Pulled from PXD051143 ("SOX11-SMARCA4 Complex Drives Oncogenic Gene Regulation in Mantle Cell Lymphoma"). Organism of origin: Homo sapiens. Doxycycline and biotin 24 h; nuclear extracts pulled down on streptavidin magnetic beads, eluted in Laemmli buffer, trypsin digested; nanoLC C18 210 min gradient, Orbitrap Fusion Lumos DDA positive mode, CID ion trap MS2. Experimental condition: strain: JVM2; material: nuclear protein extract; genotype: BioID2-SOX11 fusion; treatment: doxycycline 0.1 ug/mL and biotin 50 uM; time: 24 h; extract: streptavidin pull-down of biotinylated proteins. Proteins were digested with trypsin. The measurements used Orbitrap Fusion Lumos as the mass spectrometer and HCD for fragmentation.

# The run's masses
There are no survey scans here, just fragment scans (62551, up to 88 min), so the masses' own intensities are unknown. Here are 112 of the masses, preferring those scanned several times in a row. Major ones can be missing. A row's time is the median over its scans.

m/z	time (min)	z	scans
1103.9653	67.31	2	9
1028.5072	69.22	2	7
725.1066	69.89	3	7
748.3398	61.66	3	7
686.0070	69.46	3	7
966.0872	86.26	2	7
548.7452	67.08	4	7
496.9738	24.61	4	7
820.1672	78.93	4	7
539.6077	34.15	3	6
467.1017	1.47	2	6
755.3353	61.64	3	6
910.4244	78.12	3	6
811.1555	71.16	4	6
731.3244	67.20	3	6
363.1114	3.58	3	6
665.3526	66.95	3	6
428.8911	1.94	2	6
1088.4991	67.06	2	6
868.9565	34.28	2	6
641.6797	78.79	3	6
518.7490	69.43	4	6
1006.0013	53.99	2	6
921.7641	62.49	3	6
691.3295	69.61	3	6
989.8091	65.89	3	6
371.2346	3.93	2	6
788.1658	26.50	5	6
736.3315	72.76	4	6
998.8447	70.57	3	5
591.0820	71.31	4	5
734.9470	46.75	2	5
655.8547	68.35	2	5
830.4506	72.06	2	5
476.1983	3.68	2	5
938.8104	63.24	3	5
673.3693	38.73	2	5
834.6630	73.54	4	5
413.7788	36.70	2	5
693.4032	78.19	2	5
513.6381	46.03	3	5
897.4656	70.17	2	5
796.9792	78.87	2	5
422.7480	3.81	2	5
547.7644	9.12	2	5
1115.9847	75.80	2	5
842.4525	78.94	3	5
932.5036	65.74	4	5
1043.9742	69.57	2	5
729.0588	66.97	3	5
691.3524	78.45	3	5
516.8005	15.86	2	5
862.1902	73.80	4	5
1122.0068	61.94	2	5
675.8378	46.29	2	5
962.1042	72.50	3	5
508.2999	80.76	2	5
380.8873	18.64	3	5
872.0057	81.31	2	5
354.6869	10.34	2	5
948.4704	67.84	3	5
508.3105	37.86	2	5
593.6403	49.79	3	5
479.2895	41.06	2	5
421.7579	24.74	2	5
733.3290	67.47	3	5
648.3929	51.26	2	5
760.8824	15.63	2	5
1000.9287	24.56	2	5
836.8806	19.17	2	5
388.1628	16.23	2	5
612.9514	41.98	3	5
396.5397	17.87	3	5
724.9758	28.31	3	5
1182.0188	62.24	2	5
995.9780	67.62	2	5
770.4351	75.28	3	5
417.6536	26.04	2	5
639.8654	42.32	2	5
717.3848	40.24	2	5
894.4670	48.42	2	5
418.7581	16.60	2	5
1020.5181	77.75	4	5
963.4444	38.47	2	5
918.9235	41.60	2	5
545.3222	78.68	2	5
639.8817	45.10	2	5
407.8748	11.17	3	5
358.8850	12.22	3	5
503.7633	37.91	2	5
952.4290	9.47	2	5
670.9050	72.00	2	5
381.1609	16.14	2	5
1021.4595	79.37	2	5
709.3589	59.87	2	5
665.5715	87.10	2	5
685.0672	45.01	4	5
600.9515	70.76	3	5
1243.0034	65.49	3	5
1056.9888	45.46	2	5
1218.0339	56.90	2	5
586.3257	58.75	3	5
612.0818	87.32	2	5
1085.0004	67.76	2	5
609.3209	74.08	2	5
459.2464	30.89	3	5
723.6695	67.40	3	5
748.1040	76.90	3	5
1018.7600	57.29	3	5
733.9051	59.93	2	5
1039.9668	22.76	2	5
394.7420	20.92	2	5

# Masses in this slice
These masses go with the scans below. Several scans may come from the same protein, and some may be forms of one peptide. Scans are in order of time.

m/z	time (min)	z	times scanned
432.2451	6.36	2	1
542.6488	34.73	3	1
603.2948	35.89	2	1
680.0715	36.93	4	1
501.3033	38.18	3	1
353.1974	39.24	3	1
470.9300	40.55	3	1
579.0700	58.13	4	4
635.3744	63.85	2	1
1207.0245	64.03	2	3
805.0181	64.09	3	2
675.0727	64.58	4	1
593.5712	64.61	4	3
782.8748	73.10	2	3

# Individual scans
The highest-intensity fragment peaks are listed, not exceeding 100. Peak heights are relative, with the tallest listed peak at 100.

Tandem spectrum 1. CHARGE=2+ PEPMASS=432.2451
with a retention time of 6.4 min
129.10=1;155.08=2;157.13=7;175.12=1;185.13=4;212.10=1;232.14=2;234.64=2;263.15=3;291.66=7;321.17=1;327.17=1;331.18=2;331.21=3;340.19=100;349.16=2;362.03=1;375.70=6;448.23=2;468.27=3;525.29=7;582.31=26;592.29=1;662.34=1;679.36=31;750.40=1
Rank 1: LAPGGHVGR
P(correct): 99%
Source protein: Large ribosomal subunit protein uL4 (RPL4, P36578)
Peaks accounted for: 155.08 (internal PG), 157.13 (a2), 175.12 (y1), 185.13 (b2), 212.10 (internal PGG), 232.14 (y2), 234.64 (y4^2), 263.15 (y5^2), 291.66 (y6^2), 331.21 (y3), 340.19 (y7^2), 349.16 (internal PGGH), 375.70 (y8^2), 448.23 (internal PGGHV), 468.27 (y4), 525.29 (y5), 582.31 (y6), 662.34 (y7-NH3), 679.36 (y7), 750.40 (y8)

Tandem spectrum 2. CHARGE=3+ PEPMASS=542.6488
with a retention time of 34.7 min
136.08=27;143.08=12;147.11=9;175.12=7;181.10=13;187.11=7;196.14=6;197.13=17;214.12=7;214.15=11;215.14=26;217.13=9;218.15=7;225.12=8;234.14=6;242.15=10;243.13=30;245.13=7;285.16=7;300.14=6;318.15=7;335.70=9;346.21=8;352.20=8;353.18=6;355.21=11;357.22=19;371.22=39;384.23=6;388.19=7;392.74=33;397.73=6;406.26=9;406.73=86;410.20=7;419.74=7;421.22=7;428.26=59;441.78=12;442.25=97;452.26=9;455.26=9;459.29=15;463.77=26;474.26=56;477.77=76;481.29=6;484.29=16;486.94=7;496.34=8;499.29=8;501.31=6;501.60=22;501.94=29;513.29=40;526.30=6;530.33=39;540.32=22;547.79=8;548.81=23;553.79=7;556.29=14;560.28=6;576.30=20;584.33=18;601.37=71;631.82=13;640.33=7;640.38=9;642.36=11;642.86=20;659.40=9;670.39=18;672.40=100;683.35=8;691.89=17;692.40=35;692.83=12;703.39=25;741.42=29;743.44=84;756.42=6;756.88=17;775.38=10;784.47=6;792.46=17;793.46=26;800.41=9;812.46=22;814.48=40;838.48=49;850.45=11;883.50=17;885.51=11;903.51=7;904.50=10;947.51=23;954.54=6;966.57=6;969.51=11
Rank 1: LRVDK(+58.01)AAAAAAALQAK
P(correct): 75%
Source protein: Large ribosomal subunit protein uL4 (RPL4, P36578), if the peptide is right
Peaks accounted for: 143.08 (internal AA), 147.11 (y1), 214.12 (internal AAA), 214.15 (internal LQ-CO), 218.15 (y2), 242.15 (internal LQ), 285.16 (internal AAAA), 335.70 (b5^2), 346.21 (y3), 371.22 (b6^2), 384.23 (internal AALQ), 397.73 (b7-H2O^2), 406.73 (b7^2), 442.25 (b8^2), 459.29 (y4), 477.77 (b9^2), 484.29 (b4), 513.29 (b10^2), 530.33 (y5), 548.81 (b11^2), 584.33 (b12^2), 601.37 (y6), 670.39 (b5), 672.40 (y7), 741.42 (b6), 743.44 (y8), 784.47 (a7), 812.46 (b7), 814.48 (y9), 883.50 (b8), 885.51 (y10), 954.54 (b9)

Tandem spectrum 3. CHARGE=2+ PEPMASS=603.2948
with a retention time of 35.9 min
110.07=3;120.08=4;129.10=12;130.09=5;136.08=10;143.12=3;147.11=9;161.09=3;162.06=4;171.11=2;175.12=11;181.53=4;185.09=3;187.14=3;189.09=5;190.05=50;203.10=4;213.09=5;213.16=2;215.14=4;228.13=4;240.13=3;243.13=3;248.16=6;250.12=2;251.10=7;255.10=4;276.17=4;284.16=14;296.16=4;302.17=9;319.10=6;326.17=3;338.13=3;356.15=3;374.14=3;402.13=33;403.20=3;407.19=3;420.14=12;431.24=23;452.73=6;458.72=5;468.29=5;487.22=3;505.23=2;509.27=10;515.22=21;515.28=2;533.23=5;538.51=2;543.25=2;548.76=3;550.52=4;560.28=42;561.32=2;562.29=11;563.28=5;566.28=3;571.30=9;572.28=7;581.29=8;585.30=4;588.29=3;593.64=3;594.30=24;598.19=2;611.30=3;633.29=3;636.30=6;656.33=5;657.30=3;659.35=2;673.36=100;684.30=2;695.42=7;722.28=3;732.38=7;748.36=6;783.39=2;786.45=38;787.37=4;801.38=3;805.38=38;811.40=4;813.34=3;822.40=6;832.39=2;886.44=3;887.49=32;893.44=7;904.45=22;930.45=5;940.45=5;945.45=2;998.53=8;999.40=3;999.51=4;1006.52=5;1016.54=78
Rank 1: (+42.01)-M(+15.99)ETILEQQR
P(correct): 99%
Source protein: Splicing factor 3A subunit 3 (SF3A3, Q12874)
Peaks accounted for: 162.06 (a1), 175.12 (y1), 187.14 (internal TI-CO), 190.05 (b1), 215.14 (internal TI), 243.13 (internal LE), 255.10 (b2-CH4SO), 319.10 (b2), 356.15 (b3-CH4SO), 402.13 (b3-H2O), 420.14 (b3), 431.24 (y3), 505.23 (a4), 515.22 (b4-H2O), 533.23 (b4), 543.25 (y4-NH3), 560.28 (y4), 571.30 (precursor-CH4SO^2), 656.33 (y5-NH3), 673.36 (y5), 786.45 (y6), 887.49 (y7), 998.53 (y8-H2O), 999.51 (y8-NH3), 1016.54 (y8)
Another precursor seems to contribute: STLVGHDTFTK (2+, m/z 603.31): 147.11 (y1), 189.09 (b2), 248.16 (y2), 302.17 (b3), 611.30 (y5), 748.36 (y6), 805.38 (y7), 904.45 (y8)

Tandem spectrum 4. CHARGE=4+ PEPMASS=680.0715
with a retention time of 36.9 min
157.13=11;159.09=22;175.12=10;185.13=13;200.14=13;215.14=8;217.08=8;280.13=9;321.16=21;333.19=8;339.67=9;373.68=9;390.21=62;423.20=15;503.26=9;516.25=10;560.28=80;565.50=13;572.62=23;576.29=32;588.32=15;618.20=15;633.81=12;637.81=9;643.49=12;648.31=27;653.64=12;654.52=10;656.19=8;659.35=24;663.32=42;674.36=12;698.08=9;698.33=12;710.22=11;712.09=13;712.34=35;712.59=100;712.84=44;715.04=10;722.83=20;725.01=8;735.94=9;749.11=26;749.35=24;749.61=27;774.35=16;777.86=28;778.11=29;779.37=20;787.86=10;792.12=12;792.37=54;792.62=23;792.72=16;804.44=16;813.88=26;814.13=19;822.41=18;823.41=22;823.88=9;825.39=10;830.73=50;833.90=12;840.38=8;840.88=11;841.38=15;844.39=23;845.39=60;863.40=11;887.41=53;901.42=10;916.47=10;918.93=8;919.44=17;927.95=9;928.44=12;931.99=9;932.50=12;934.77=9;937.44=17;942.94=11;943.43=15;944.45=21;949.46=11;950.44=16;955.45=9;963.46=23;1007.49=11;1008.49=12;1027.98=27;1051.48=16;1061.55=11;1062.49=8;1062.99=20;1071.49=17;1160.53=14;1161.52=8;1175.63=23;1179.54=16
Rank 1: N(+0.98)NRQPYAVSELAGHQTSAESWGTGR
P(correct): 55%
Also possible: NN(+0.98)RQPYAVSELAGHQTSAESWGTGR [25%]; NNRQ(+0.98)PYAVSELAGHQTSAESWGTGR [15%]
The site of the modification is ambiguous.
Source protein: Large ribosomal subunit protein uL4 (RPL4, P36578)
Peaks accounted for (top candidate): 159.09 (imm W), 175.12 (y1), 280.13 (y5-NH3^2), 333.19 (y3), 390.21 (y4), 423.20 (b7^2), 516.25 (b9^2), 576.29 (y5), 663.32 (y6), 722.83 (y14^2), 774.35 (b6), 779.37 (y15^2), 792.37 (y7), 825.39 (b15-NH3^2), 833.90 (b15^2), 845.39 (b7), 863.40 (y8), 887.41 (y17^2), 918.93 (b17-H2O^2), 919.44 (b17-H2O^2 13C), 944.45 (b8), 950.44 (y9), 963.46 (b18^2), 1027.98 (b19^2), 1051.48 (y10), 1062.49 (b20-H2O^2), 1062.99 (b20-H2O^2 13C), 1071.49 (b20^2), 1160.53 (b10), 1161.52 (y11-H2O), 1179.54 (y11)

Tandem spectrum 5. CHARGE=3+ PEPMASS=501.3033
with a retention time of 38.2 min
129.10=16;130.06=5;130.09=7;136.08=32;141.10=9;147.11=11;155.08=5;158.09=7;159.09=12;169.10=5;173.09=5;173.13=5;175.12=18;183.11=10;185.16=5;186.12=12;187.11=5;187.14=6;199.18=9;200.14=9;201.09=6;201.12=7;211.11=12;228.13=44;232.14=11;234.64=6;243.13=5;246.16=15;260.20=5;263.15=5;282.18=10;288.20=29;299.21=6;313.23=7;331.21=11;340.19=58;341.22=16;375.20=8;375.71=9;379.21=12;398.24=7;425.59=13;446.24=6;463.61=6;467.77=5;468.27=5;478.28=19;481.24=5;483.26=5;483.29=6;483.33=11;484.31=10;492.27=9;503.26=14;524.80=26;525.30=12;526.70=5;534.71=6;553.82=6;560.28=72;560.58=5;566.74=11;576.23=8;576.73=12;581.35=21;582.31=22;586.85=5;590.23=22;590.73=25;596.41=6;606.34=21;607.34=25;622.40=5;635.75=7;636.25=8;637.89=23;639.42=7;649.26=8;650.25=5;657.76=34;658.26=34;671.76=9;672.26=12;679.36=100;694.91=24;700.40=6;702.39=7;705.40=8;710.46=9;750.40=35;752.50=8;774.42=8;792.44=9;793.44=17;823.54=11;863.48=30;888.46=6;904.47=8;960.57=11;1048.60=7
Compared with scan 1, the neutral mass is about 638.41 Da heavier. The peaks in common include that scan's y4, y4^2, y5^2, y6, y7, y7^2, y8 and y8^2. Shifted by that mass: that scan's b2 to 823.54 (b7 here).
Rank 1: LNILK(+57.02)LAPGGHVGR
P(correct): 90%
Source protein: Large ribosomal subunit protein uL4 (RPL4, P36578)
Peaks accounted for: 141.10 (internal AP-CO), 155.08 (internal PG), 158.09 (y1-NH3), 169.10 (internal AP), 175.12 (y1), 200.14 (a2), 211.11 (b2-NH3), 228.13 (b2), 232.14 (y2), 234.64 (y4^2), 263.15 (y5^2), 282.18 (internal LAP), 299.21 (internal LK(+57.02)), 331.21 (y3), 340.19 (y7^2), 341.22 (b3), 375.71 (y8^2), 425.59 (y12^3), 463.61 (y13^3), 468.27 (y4), 483.33 (internal LK(+57.02)LA), 524.80 (y10^2), 581.35 (y11^2), 582.31 (y6), 622.40 (b5-NH3), 637.89 (y12^2), 639.42 (b5), 679.36 (y7), 694.91 (y13^2), 750.40 (y8), 752.50 (b6), 823.54 (b7), 863.48 (y9), 1048.60 (y10)

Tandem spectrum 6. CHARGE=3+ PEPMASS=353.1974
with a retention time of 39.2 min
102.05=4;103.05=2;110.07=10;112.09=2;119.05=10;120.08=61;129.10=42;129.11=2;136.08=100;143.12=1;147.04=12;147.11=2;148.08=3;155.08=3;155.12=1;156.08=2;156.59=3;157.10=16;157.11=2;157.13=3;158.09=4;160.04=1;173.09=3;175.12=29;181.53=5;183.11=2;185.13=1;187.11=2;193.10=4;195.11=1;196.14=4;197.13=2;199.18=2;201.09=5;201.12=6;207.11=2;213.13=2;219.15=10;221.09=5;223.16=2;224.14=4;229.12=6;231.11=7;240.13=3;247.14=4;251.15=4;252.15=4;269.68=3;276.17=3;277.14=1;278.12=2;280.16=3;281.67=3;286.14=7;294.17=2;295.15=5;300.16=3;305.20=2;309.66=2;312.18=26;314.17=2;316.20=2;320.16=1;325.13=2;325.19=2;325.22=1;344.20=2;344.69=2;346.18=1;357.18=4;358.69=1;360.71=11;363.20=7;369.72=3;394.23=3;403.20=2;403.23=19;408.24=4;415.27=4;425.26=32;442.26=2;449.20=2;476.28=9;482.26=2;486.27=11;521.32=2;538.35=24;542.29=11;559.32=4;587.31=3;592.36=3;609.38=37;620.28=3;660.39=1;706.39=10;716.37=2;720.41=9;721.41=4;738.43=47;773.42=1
Rank 1: YGVEALLHR
P(correct): 99%
Source protein: KAT8 regulatory NSL complex subunit 2 (KANSL2, Q9H9L4)
Peaks accounted for: 102.05 (imm E), 110.07 (imm H), 112.09 (imm R-NH3), 129.10 (internal GV-CO), 136.08 (imm Y), 156.59 (y2^2), 157.10 (internal GV), 157.11 (y1-H2O), 157.13 (internal AL-CO), 158.09 (y1-NH3), 173.09 (internal EA-CO), 175.12 (y1), 185.13 (internal AL), 193.10 (a2), 201.09 (internal EA), 201.12 (internal VE-CO), 213.13 (y3^2), 221.09 (b2), 223.16 (internal LH-CO), 229.12 (internal VE), 251.15 (internal LH), 269.68 (y4^2), 286.14 (internal GVE), 294.17 (y2-H2O), 295.15 (y2-NH3), 300.16 (internal VEA), 305.20 (y5^2), 312.18 (y2), 314.17 (internal EAL), 320.16 (b3), 357.18 (internal GVEA), 360.71 (y6-H2O^2), 369.72 (y6^2), 408.24 (y3-NH3), 425.26 (y3), 449.20 (b4), 521.32 (y4-NH3), 538.35 (y4), 592.36 (y5-NH3), 609.38 (y5), 720.41 (y6-H2O), 738.43 (y6)

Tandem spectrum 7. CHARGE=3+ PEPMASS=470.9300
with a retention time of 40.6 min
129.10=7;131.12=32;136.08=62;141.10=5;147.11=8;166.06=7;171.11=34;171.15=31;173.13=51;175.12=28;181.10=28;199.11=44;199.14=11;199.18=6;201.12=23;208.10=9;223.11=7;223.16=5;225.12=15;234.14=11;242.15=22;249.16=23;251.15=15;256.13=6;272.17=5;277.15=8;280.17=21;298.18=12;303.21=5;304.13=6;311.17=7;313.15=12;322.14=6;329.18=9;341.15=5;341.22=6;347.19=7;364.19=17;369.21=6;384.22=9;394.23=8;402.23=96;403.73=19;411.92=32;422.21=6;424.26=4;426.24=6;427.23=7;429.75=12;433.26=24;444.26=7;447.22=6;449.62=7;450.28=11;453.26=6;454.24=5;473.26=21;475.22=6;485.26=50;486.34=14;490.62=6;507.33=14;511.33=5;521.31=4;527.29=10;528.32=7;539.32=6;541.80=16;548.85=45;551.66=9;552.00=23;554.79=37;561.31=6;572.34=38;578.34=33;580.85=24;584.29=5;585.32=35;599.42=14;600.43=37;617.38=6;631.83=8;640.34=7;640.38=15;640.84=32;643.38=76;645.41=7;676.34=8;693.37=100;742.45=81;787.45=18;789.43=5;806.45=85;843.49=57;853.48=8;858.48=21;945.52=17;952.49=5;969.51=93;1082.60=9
Rank 1: LQSLYIDQFKR
P(correct): 99%
Source protein: KAT8 regulatory NSL complex subunit 2 (KANSL2, Q9H9L4)
Peaks accounted for: 136.08 (imm Y), 175.12 (y1), 225.12 (b2-NH3), 242.15 (b2), 303.21 (y2), 311.17 (b3-H2O), 329.18 (b3), 347.19 (y5^2), 364.19 (internal SLY), 403.73 (y6^2), 424.26 (b4-H2O), 433.26 (y3-NH3), 450.28 (y3), 485.26 (y7^2), 541.80 (y8^2), 561.31 (y4-NH3), 578.34 (y4), 585.32 (y9^2), 640.84 (y10-NH3^2), 676.34 (y5-NH3), 693.37 (y5), 789.43 (y6-NH3), 806.45 (y6), 952.49 (y7-NH3), 969.51 (y7), 1082.60 (y8)

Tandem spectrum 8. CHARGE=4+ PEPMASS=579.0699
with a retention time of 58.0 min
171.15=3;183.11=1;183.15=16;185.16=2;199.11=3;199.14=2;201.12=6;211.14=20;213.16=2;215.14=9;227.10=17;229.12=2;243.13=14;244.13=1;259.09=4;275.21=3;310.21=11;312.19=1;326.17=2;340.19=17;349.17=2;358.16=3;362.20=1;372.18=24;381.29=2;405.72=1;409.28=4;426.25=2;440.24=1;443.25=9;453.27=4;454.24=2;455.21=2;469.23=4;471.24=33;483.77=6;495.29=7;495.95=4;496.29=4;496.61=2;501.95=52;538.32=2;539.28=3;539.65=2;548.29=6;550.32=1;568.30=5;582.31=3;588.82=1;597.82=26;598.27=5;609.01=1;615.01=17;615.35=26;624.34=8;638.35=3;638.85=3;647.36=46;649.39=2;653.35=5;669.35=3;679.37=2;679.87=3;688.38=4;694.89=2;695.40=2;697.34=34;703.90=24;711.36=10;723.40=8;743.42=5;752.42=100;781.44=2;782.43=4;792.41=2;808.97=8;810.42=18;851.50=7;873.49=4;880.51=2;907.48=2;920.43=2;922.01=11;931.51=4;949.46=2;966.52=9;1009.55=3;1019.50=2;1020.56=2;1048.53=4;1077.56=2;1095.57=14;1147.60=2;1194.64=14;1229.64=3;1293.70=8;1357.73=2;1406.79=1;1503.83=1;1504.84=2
Rank 1: IEEVPELPLVVEDKVEGYKK
P(correct): 99%
Source protein: Large ribosomal subunit protein uL4 (RPL4, P36578)
Peaks accounted for: 171.15 (internal VV-CO), 183.15 (internal LP-CO), 185.16 (internal LV-CO), 199.11 (internal PE-CO), 199.14 (internal VV), 201.12 (internal EV-CO), 211.14 (internal LP), 213.16 (internal LV), 215.14 (a2), 227.10 (internal PE), 229.12 (internal EV), 243.13 (b2), 244.13 (internal DK), 259.09 (internal EE), 275.21 (y2), 310.21 (internal PLV), 326.17 (internal EVP), 340.19 (internal PEL), 358.16 (internal EEV), 362.20 (y6^2), 372.18 (b3), 409.28 (internal PLVV), 426.25 (y7^2), 443.25 (a4), 453.27 (internal ELPL), 455.21 (internal EEVP), 471.24 (b4), 483.77 (y8^2), 495.29 (y4), 501.95 (y13^3), 538.32 (internal PLVVE), 539.28 (y9-H2O^2), 539.65 (y14^3), 548.29 (y9^2), 550.32 (internal PELPL), 568.30 (b5), 588.82 (y10-H2O^2), 597.82 (y10^2), 615.01 (y16^3), 615.35 (y16^3 13C), 624.34 (y5), 638.35 (y11-H2O^2), 638.85 (y11-H2O^2 13C), 647.36 (y11^2), 649.39 (internal PELPLV), 653.35 (internal PLVVED), 669.35 (a6), 694.89 (y12-H2O^2), 695.40 (y12-H2O^2 13C), 697.34 (b6), 703.90 (y12^2), 723.40 (y6), 743.42 (y13-H2O^2), 752.42 (y13^2), 782.43 (a7), 792.41 (b7-H2O), 808.97 (y14^2), 810.42 (b7), 851.50 (y7), 873.49 (y15^2), 907.48 (b8), 922.01 (y16^2), 966.52 (y8), 1020.56 (b9), 1077.56 (y9-H2O), 1095.57 (y9), 1194.64 (y10), 1293.70 (y11), 1406.79 (y12), 1503.83 (y13), 1504.84 (y13 13C)

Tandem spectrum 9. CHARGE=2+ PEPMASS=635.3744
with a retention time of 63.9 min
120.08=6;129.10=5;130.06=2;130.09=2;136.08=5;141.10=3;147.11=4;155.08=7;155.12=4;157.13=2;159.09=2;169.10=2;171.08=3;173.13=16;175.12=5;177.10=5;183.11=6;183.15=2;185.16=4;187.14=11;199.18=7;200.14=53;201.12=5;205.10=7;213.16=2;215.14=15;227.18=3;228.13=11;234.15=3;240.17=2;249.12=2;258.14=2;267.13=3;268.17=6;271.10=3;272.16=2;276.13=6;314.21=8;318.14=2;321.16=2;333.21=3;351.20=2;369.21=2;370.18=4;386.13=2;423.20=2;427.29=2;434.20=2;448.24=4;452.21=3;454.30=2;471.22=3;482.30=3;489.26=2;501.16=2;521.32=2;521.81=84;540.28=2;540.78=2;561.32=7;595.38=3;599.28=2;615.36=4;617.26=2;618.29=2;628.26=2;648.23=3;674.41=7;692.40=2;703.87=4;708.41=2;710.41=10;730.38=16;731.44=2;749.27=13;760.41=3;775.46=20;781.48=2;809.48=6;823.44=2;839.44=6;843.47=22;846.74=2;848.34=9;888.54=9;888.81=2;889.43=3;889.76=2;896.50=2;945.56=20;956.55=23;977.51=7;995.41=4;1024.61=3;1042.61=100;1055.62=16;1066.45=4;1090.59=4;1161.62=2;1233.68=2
Rank 1: NIPGITLLN(+0.98)VSK
P(correct): 99%
Source protein: Large ribosomal subunit protein uL4 (RPL4, P36578)
Peaks accounted for: 129.10 (y1-H2O), 130.09 (y1-NH3), 147.11 (y1), 155.08 (internal PG), 187.14 (internal IT-CO), 199.18 (internal LL-CO), 200.14 (a2), 215.14 (internal IT), 227.18 (internal LL), 228.13 (b2), 234.15 (y2), 268.17 (internal IPG), 272.16 (internal GIT), 333.21 (y3), 369.21 (internal PGIT), 448.24 (y4), 482.30 (internal PGITL), 521.81 (y10^2), 561.32 (y5), 595.38 (internal PGITLL), 674.41 (y6), 692.40 (b7-NH3), 775.46 (y7), 888.54 (y8), 945.56 (y9), 1024.61 (y10-H2O), 1042.61 (y10)

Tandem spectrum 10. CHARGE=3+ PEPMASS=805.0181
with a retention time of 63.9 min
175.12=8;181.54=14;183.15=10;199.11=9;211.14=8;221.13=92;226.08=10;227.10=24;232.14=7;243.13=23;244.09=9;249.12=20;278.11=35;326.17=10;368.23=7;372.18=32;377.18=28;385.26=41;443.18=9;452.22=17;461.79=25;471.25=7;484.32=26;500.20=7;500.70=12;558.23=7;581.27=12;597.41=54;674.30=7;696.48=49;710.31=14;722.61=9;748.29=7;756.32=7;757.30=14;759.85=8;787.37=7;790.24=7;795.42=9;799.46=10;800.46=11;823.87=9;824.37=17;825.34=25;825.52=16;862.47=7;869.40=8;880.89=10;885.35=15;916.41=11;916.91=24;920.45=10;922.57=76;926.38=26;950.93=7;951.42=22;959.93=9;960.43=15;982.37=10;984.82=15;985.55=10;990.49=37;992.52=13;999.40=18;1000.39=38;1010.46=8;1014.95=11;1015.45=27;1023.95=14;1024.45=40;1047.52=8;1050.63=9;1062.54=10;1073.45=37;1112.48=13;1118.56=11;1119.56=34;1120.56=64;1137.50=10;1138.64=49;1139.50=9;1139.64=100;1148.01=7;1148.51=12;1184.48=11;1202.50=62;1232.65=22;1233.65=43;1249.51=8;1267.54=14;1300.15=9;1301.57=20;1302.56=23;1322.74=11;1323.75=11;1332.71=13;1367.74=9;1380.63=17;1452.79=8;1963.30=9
Rank 1: ENPSEEAQNLVEFTDEEGYGR
P(correct): 99%
Source protein: Splicing factor 3A subunit 3 (SF3A3, Q12874)
Peaks accounted for: 175.12 (y1), 226.08 (b2-H2O), 232.14 (y2), 244.09 (b2), 452.22 (y4), 581.27 (y5), 710.31 (y6), 757.30 (b7), 825.34 (y7), 885.35 (b8), 926.38 (y8), 982.37 (b9-NH3), 999.40 (b9), 1073.45 (y9), 1112.48 (b10), 1184.48 (y10-H2O), 1202.50 (y10), 1301.57 (y11), 1302.56 (y11 13C)
Another precursor seems to contribute: IEEVPELPLVVEDK (2+, m/z 804.94): 243.13 (b2), 372.18 (b3), 471.25 (b4), 799.46 (y7), 1138.64 (y10)

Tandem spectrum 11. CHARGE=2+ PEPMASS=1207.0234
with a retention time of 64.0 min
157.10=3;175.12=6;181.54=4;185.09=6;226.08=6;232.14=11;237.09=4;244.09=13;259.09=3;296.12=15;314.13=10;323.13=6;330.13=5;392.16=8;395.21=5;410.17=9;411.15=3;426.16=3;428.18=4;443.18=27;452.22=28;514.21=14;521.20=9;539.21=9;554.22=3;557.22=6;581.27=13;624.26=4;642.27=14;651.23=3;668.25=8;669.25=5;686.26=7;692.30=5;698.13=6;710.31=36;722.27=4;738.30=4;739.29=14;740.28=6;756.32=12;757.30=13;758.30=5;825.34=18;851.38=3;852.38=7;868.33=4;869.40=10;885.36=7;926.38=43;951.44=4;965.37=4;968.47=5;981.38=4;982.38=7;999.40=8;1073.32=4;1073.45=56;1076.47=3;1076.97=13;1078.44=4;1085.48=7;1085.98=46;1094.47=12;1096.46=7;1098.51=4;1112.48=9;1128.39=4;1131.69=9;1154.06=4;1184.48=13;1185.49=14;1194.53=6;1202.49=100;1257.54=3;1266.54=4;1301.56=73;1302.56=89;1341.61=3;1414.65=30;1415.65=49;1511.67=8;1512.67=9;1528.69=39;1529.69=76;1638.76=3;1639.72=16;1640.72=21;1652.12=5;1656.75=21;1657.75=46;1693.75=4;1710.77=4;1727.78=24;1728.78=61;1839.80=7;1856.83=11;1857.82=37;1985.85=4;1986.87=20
Same neutral mass as scan 10, in a different charge state and at about the same time. The peaks in common include that scan's y4, y5, y6, y7, y8, y9, y10 and y11.
Rank 1: ENPSEEAQNLVEFTDEEGYGR
P(correct): 99%
Source protein: Splicing factor 3A subunit 3 (SF3A3, Q12874)
Peaks accounted for: 157.10 (internal PS-CO), 175.12 (y1), 185.09 (internal PS), 226.08 (b2-H2O), 232.14 (y2), 244.09 (b2), 259.09 (internal EE), 296.12 (internal PSE-H2O), 314.13 (internal PSE), 323.13 (b3-H2O), 330.13 (internal EEA), 395.21 (y3), 410.17 (b4-H2O), 411.15 (b4-NH3), 428.18 (b4), 443.18 (internal PSEE), 452.22 (y4), 514.21 (internal PSEEA), 539.21 (b5-H2O), 557.22 (b5), 581.27 (y5), 642.27 (internal PSEEAQ), 668.25 (b6-H2O), 686.26 (b6), 692.30 (y6-H2O), 710.31 (y6), 739.29 (b7-H2O), 740.28 (b7-NH3), 757.30 (b7), 825.34 (y7), 868.33 (b8-NH3), 885.36 (b8), 926.38 (y8), 981.38 (b9-H2O), 999.40 (b9), 1073.45 (y9), 1076.47 (y19-H2O^2), 1076.97 (y19-NH3^2), 1085.48 (y19^2), 1094.47 (b10-H2O), 1112.48 (b10), 1184.48 (y10-H2O), 1185.49 (y10-H2O 13C), 1194.53 (b11-NH3), 1202.49 (y10), 1301.56 (y11), 1302.56 (y11 13C), 1414.65 (y12), 1415.65 (y12 13C), 1511.67 (y13-NH3), 1512.67 (y13-NH3 13C), 1528.69 (y13), 1639.72 (y14-NH3), 1640.72 (y14-NH3 13C), 1656.75 (y14), 1710.77 (y15-NH3), 1727.78 (y15), 1839.80 (y16-NH3), 1856.83 (y16), 1985.85 (y17)

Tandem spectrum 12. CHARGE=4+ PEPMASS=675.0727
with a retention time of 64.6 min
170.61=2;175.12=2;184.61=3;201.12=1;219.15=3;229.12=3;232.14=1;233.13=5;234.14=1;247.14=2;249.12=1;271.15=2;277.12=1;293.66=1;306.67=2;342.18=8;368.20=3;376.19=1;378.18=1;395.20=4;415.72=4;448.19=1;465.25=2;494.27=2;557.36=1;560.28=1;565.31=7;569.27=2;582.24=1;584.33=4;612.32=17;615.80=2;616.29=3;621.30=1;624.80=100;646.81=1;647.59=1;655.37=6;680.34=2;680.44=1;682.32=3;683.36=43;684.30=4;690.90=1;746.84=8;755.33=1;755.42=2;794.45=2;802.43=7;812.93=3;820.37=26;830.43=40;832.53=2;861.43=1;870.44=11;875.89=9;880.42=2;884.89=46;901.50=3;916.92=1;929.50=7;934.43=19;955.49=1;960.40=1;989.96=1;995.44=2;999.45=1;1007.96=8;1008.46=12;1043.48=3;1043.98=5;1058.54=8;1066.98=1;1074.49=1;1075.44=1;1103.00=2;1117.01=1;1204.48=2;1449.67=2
Rank 1: RGGPPFAFVEFEDPRDAEDAVYGR
P(correct): 99%
Source protein: Serine/arginine-rich splicing factor 1 (SRSF1, Q07955)
Peaks accounted for: 175.12 (y1), 184.61 (b4^2), 201.12 (internal VE-CO), 219.15 (internal FV-CO), 229.12 (internal VE), 232.14 (y2), 233.13 (b5^2), 247.14 (internal FV), 249.12 (internal EF-CO), 271.15 (b3), 277.12 (internal EF), 306.67 (b6^2), 342.18 (b7^2), 368.20 (b4), 376.19 (internal FVE), 378.18 (y3-NH3), 395.20 (y3), 415.72 (b8^2), 465.25 (b5), 494.27 (y4), 565.31 (y5), 569.27 (internal PRDAE), 584.33 (a6), 612.32 (b6), 615.80 (y11-H2O^2), 616.29 (y11-NH3^2), 624.80 (y11^2), 655.37 (a7), 680.34 (y6), 682.32 (y12^2), 683.36 (b7), 684.30 (internal PRDAED), 746.84 (y13^2), 802.43 (a8), 820.37 (y14^2), 830.43 (b8), 875.89 (y15-H2O^2), 880.42 (y8), 884.89 (y15^2), 901.50 (a9), 929.50 (b9), 934.43 (y16^2), 995.44 (y9), 999.45 (y17-NH3^2), 1007.96 (y17^2), 1008.46 (y17^2 13C), 1043.48 (y18^2), 1043.98 (y18^2 13C), 1058.54 (b10), 1066.98 (b19^2), 1117.01 (y19^2), 1449.67 (b13)

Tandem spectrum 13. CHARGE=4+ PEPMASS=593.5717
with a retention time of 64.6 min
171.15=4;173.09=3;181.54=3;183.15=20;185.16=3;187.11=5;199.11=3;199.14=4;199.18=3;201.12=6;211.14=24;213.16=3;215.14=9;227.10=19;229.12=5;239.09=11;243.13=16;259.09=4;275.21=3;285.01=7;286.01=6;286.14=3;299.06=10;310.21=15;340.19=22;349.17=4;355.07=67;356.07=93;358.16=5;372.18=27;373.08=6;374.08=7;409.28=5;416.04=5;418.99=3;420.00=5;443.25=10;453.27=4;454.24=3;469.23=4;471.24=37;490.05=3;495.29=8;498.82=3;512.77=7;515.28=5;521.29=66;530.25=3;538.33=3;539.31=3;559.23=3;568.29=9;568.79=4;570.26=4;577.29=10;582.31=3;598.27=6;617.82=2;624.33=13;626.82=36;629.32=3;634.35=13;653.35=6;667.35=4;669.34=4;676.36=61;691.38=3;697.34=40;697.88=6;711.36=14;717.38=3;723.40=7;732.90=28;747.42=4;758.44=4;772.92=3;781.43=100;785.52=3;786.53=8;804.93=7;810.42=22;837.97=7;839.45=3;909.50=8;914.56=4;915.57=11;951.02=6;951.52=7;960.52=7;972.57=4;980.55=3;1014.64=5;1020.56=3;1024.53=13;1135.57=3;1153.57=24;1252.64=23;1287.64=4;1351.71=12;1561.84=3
Against scan 8, this peptide measures about 58.01 Da heavier. The peaks in common include scan 8's b5, b6, b7, b9, y2, y4, y5 and y6. Shifted by that mass, divided by the ion's charge: that scan's y7 to 909.50, y8 to 1024.53, y8^2 to 512.77, y9 to 1153.57, y9^2 to 577.29.
Rank 1: IEEVPELPLVVEDK(+58.01)VEGYKK
P(correct): 75%
Source protein: Large ribosomal subunit protein uL4 (RPL4, P36578), if the peptide is right
Peaks accounted for: 171.15 (internal VV-CO), 183.15 (internal LP-CO), 185.16 (internal LV-CO), 199.11 (internal PE-CO), 199.14 (internal VV), 201.12 (internal EV-CO), 211.14 (internal LP), 213.16 (internal LV), 215.14 (a2), 227.10 (internal PE), 229.12 (internal EV), 243.13 (b2), 259.09 (internal EE), 275.21 (y2), 286.14 (internal VEG), 310.21 (internal PLV), 340.19 (internal PEL), 358.16 (internal EEV), 372.18 (b3), 409.28 (internal PLVV), 443.25 (a4), 453.27 (internal ELPL), 471.24 (b4), 495.29 (y4), 512.77 (y8^2), 521.29 (y13^3), 530.25 (internal VEDK(+58.01)), 538.33 (internal PLVVE), 568.29 (b5), 577.29 (y9^2), 617.82 (y10-H2O^2), 624.33 (y5), 626.82 (y10^2), 634.35 (y16^3), 653.35 (internal PLVVED), 667.35 (y11-H2O^2), 669.34 (a6), 676.36 (y11^2), 697.34 (b6), 723.40 (y6), 732.90 (y12^2), 781.43 (y13^2), 810.42 (b7), 837.97 (y14^2), 909.50 (y7), 951.02 (y16^2), 951.52 (y16^2 13C), 1020.56 (b9), 1024.53 (y8), 1135.57 (y9-H2O), 1153.57 (y9), 1252.64 (y10), 1351.71 (y11), 1561.84 (y13)

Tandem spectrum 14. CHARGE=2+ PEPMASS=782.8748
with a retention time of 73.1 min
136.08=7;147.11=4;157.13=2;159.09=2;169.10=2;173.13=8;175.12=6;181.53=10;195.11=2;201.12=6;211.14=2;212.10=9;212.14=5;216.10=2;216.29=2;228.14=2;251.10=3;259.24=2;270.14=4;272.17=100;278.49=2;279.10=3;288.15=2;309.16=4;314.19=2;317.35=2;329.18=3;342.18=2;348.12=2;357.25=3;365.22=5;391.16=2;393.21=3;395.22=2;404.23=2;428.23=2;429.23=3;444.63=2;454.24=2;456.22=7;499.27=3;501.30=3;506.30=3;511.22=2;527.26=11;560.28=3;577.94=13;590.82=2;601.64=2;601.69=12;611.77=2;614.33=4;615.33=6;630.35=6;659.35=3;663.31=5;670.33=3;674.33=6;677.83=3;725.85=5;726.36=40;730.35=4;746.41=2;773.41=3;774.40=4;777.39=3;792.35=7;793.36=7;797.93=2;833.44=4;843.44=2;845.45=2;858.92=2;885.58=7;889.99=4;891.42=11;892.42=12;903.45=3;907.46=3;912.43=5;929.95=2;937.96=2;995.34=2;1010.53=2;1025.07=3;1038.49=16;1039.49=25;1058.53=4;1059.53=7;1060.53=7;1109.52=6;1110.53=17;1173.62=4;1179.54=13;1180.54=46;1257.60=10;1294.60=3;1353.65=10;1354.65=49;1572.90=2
Rank 1: GGPPFAFVEFEDPR
P(correct): 99%
Source protein: Serine/arginine-rich splicing factor 1 (SRSF1, Q07955)
Peaks accounted for: 175.12 (y1), 212.10 (b3), 272.17 (y2), 309.16 (b4), 342.18 (internal PPF), 428.23 (a5), 456.22 (b5), 499.27 (a6), 527.26 (b6), 560.28 (internal PPFAF), 659.35 (internal PPFAFV), 663.31 (y5), 674.33 (b7), 725.85 (y12^2), 792.35 (y6), 891.42 (y7), 892.42 (y7 13C), 1038.49 (y8), 1109.52 (y9), 1353.65 (y11)

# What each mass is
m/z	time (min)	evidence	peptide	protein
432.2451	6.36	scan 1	LAPGGHVGR	RPL4
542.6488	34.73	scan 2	LRVDK(+58.01)AAAAAAALQAK (uncertain)	RPL4, if the peptide is right
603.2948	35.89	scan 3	(+42.01)-M(+15.99)ETILEQQR	SF3A3
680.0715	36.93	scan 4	N(+0.98)NRQPYAVSELAGHQTSAESWGTGR (site uncertain)	RPL4
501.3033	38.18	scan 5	LNILK(+57.02)LAPGGHVGR	RPL4
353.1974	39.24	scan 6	YGVEALLHR	KANSL2
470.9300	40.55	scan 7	LQSLYIDQFKR	KANSL2
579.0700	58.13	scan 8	IEEVPELPLVVEDKVEGYKK	RPL4
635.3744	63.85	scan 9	NIPGITLLN(+0.98)VSK	RPL4
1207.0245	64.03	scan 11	ENPSEEAQNLVEFTDEEGYGR	SF3A3
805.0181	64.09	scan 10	ENPSEEAQNLVEFTDEEGYGR	SF3A3
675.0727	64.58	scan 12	RGGPPFAFVEFEDPRDAEDAVYGR	SRSF1
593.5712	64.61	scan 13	IEEVPELPLVVEDK(+58.01)VEGYKK (uncertain)	RPL4, if the peptide is right
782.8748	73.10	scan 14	GGPPFAFVEFEDPR	SRSF1

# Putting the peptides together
- Scans 1, 4, 5, 8 and 9: 5 peptides of Large ribosomal subunit protein uL4 (RPL4, P36578). These scans cover residues 47-71, 144-163 and 223-248 of its 427 residues. Scans 2 and 13 may belong here too.
- Scans 3, 10 and 11: 2 peptides of Splicing factor 3A subunit 3 (SF3A3, Q12874). These scans cover residues 1-9 and 118-138 of its 501 residues.
- Scans 6 and 7: 2 peptides of KAT8 regulatory NSL complex subunit 2 (KANSL2, Q9H9L4). These scans cover residues 203-213 and 268-276 of its 492 residues.
- Scans 12 and 14: 2 peptides of Serine/arginine-rich splicing factor 1 (SRSF1, Q07955). These scans cover residues 51-74 of its 248 residues.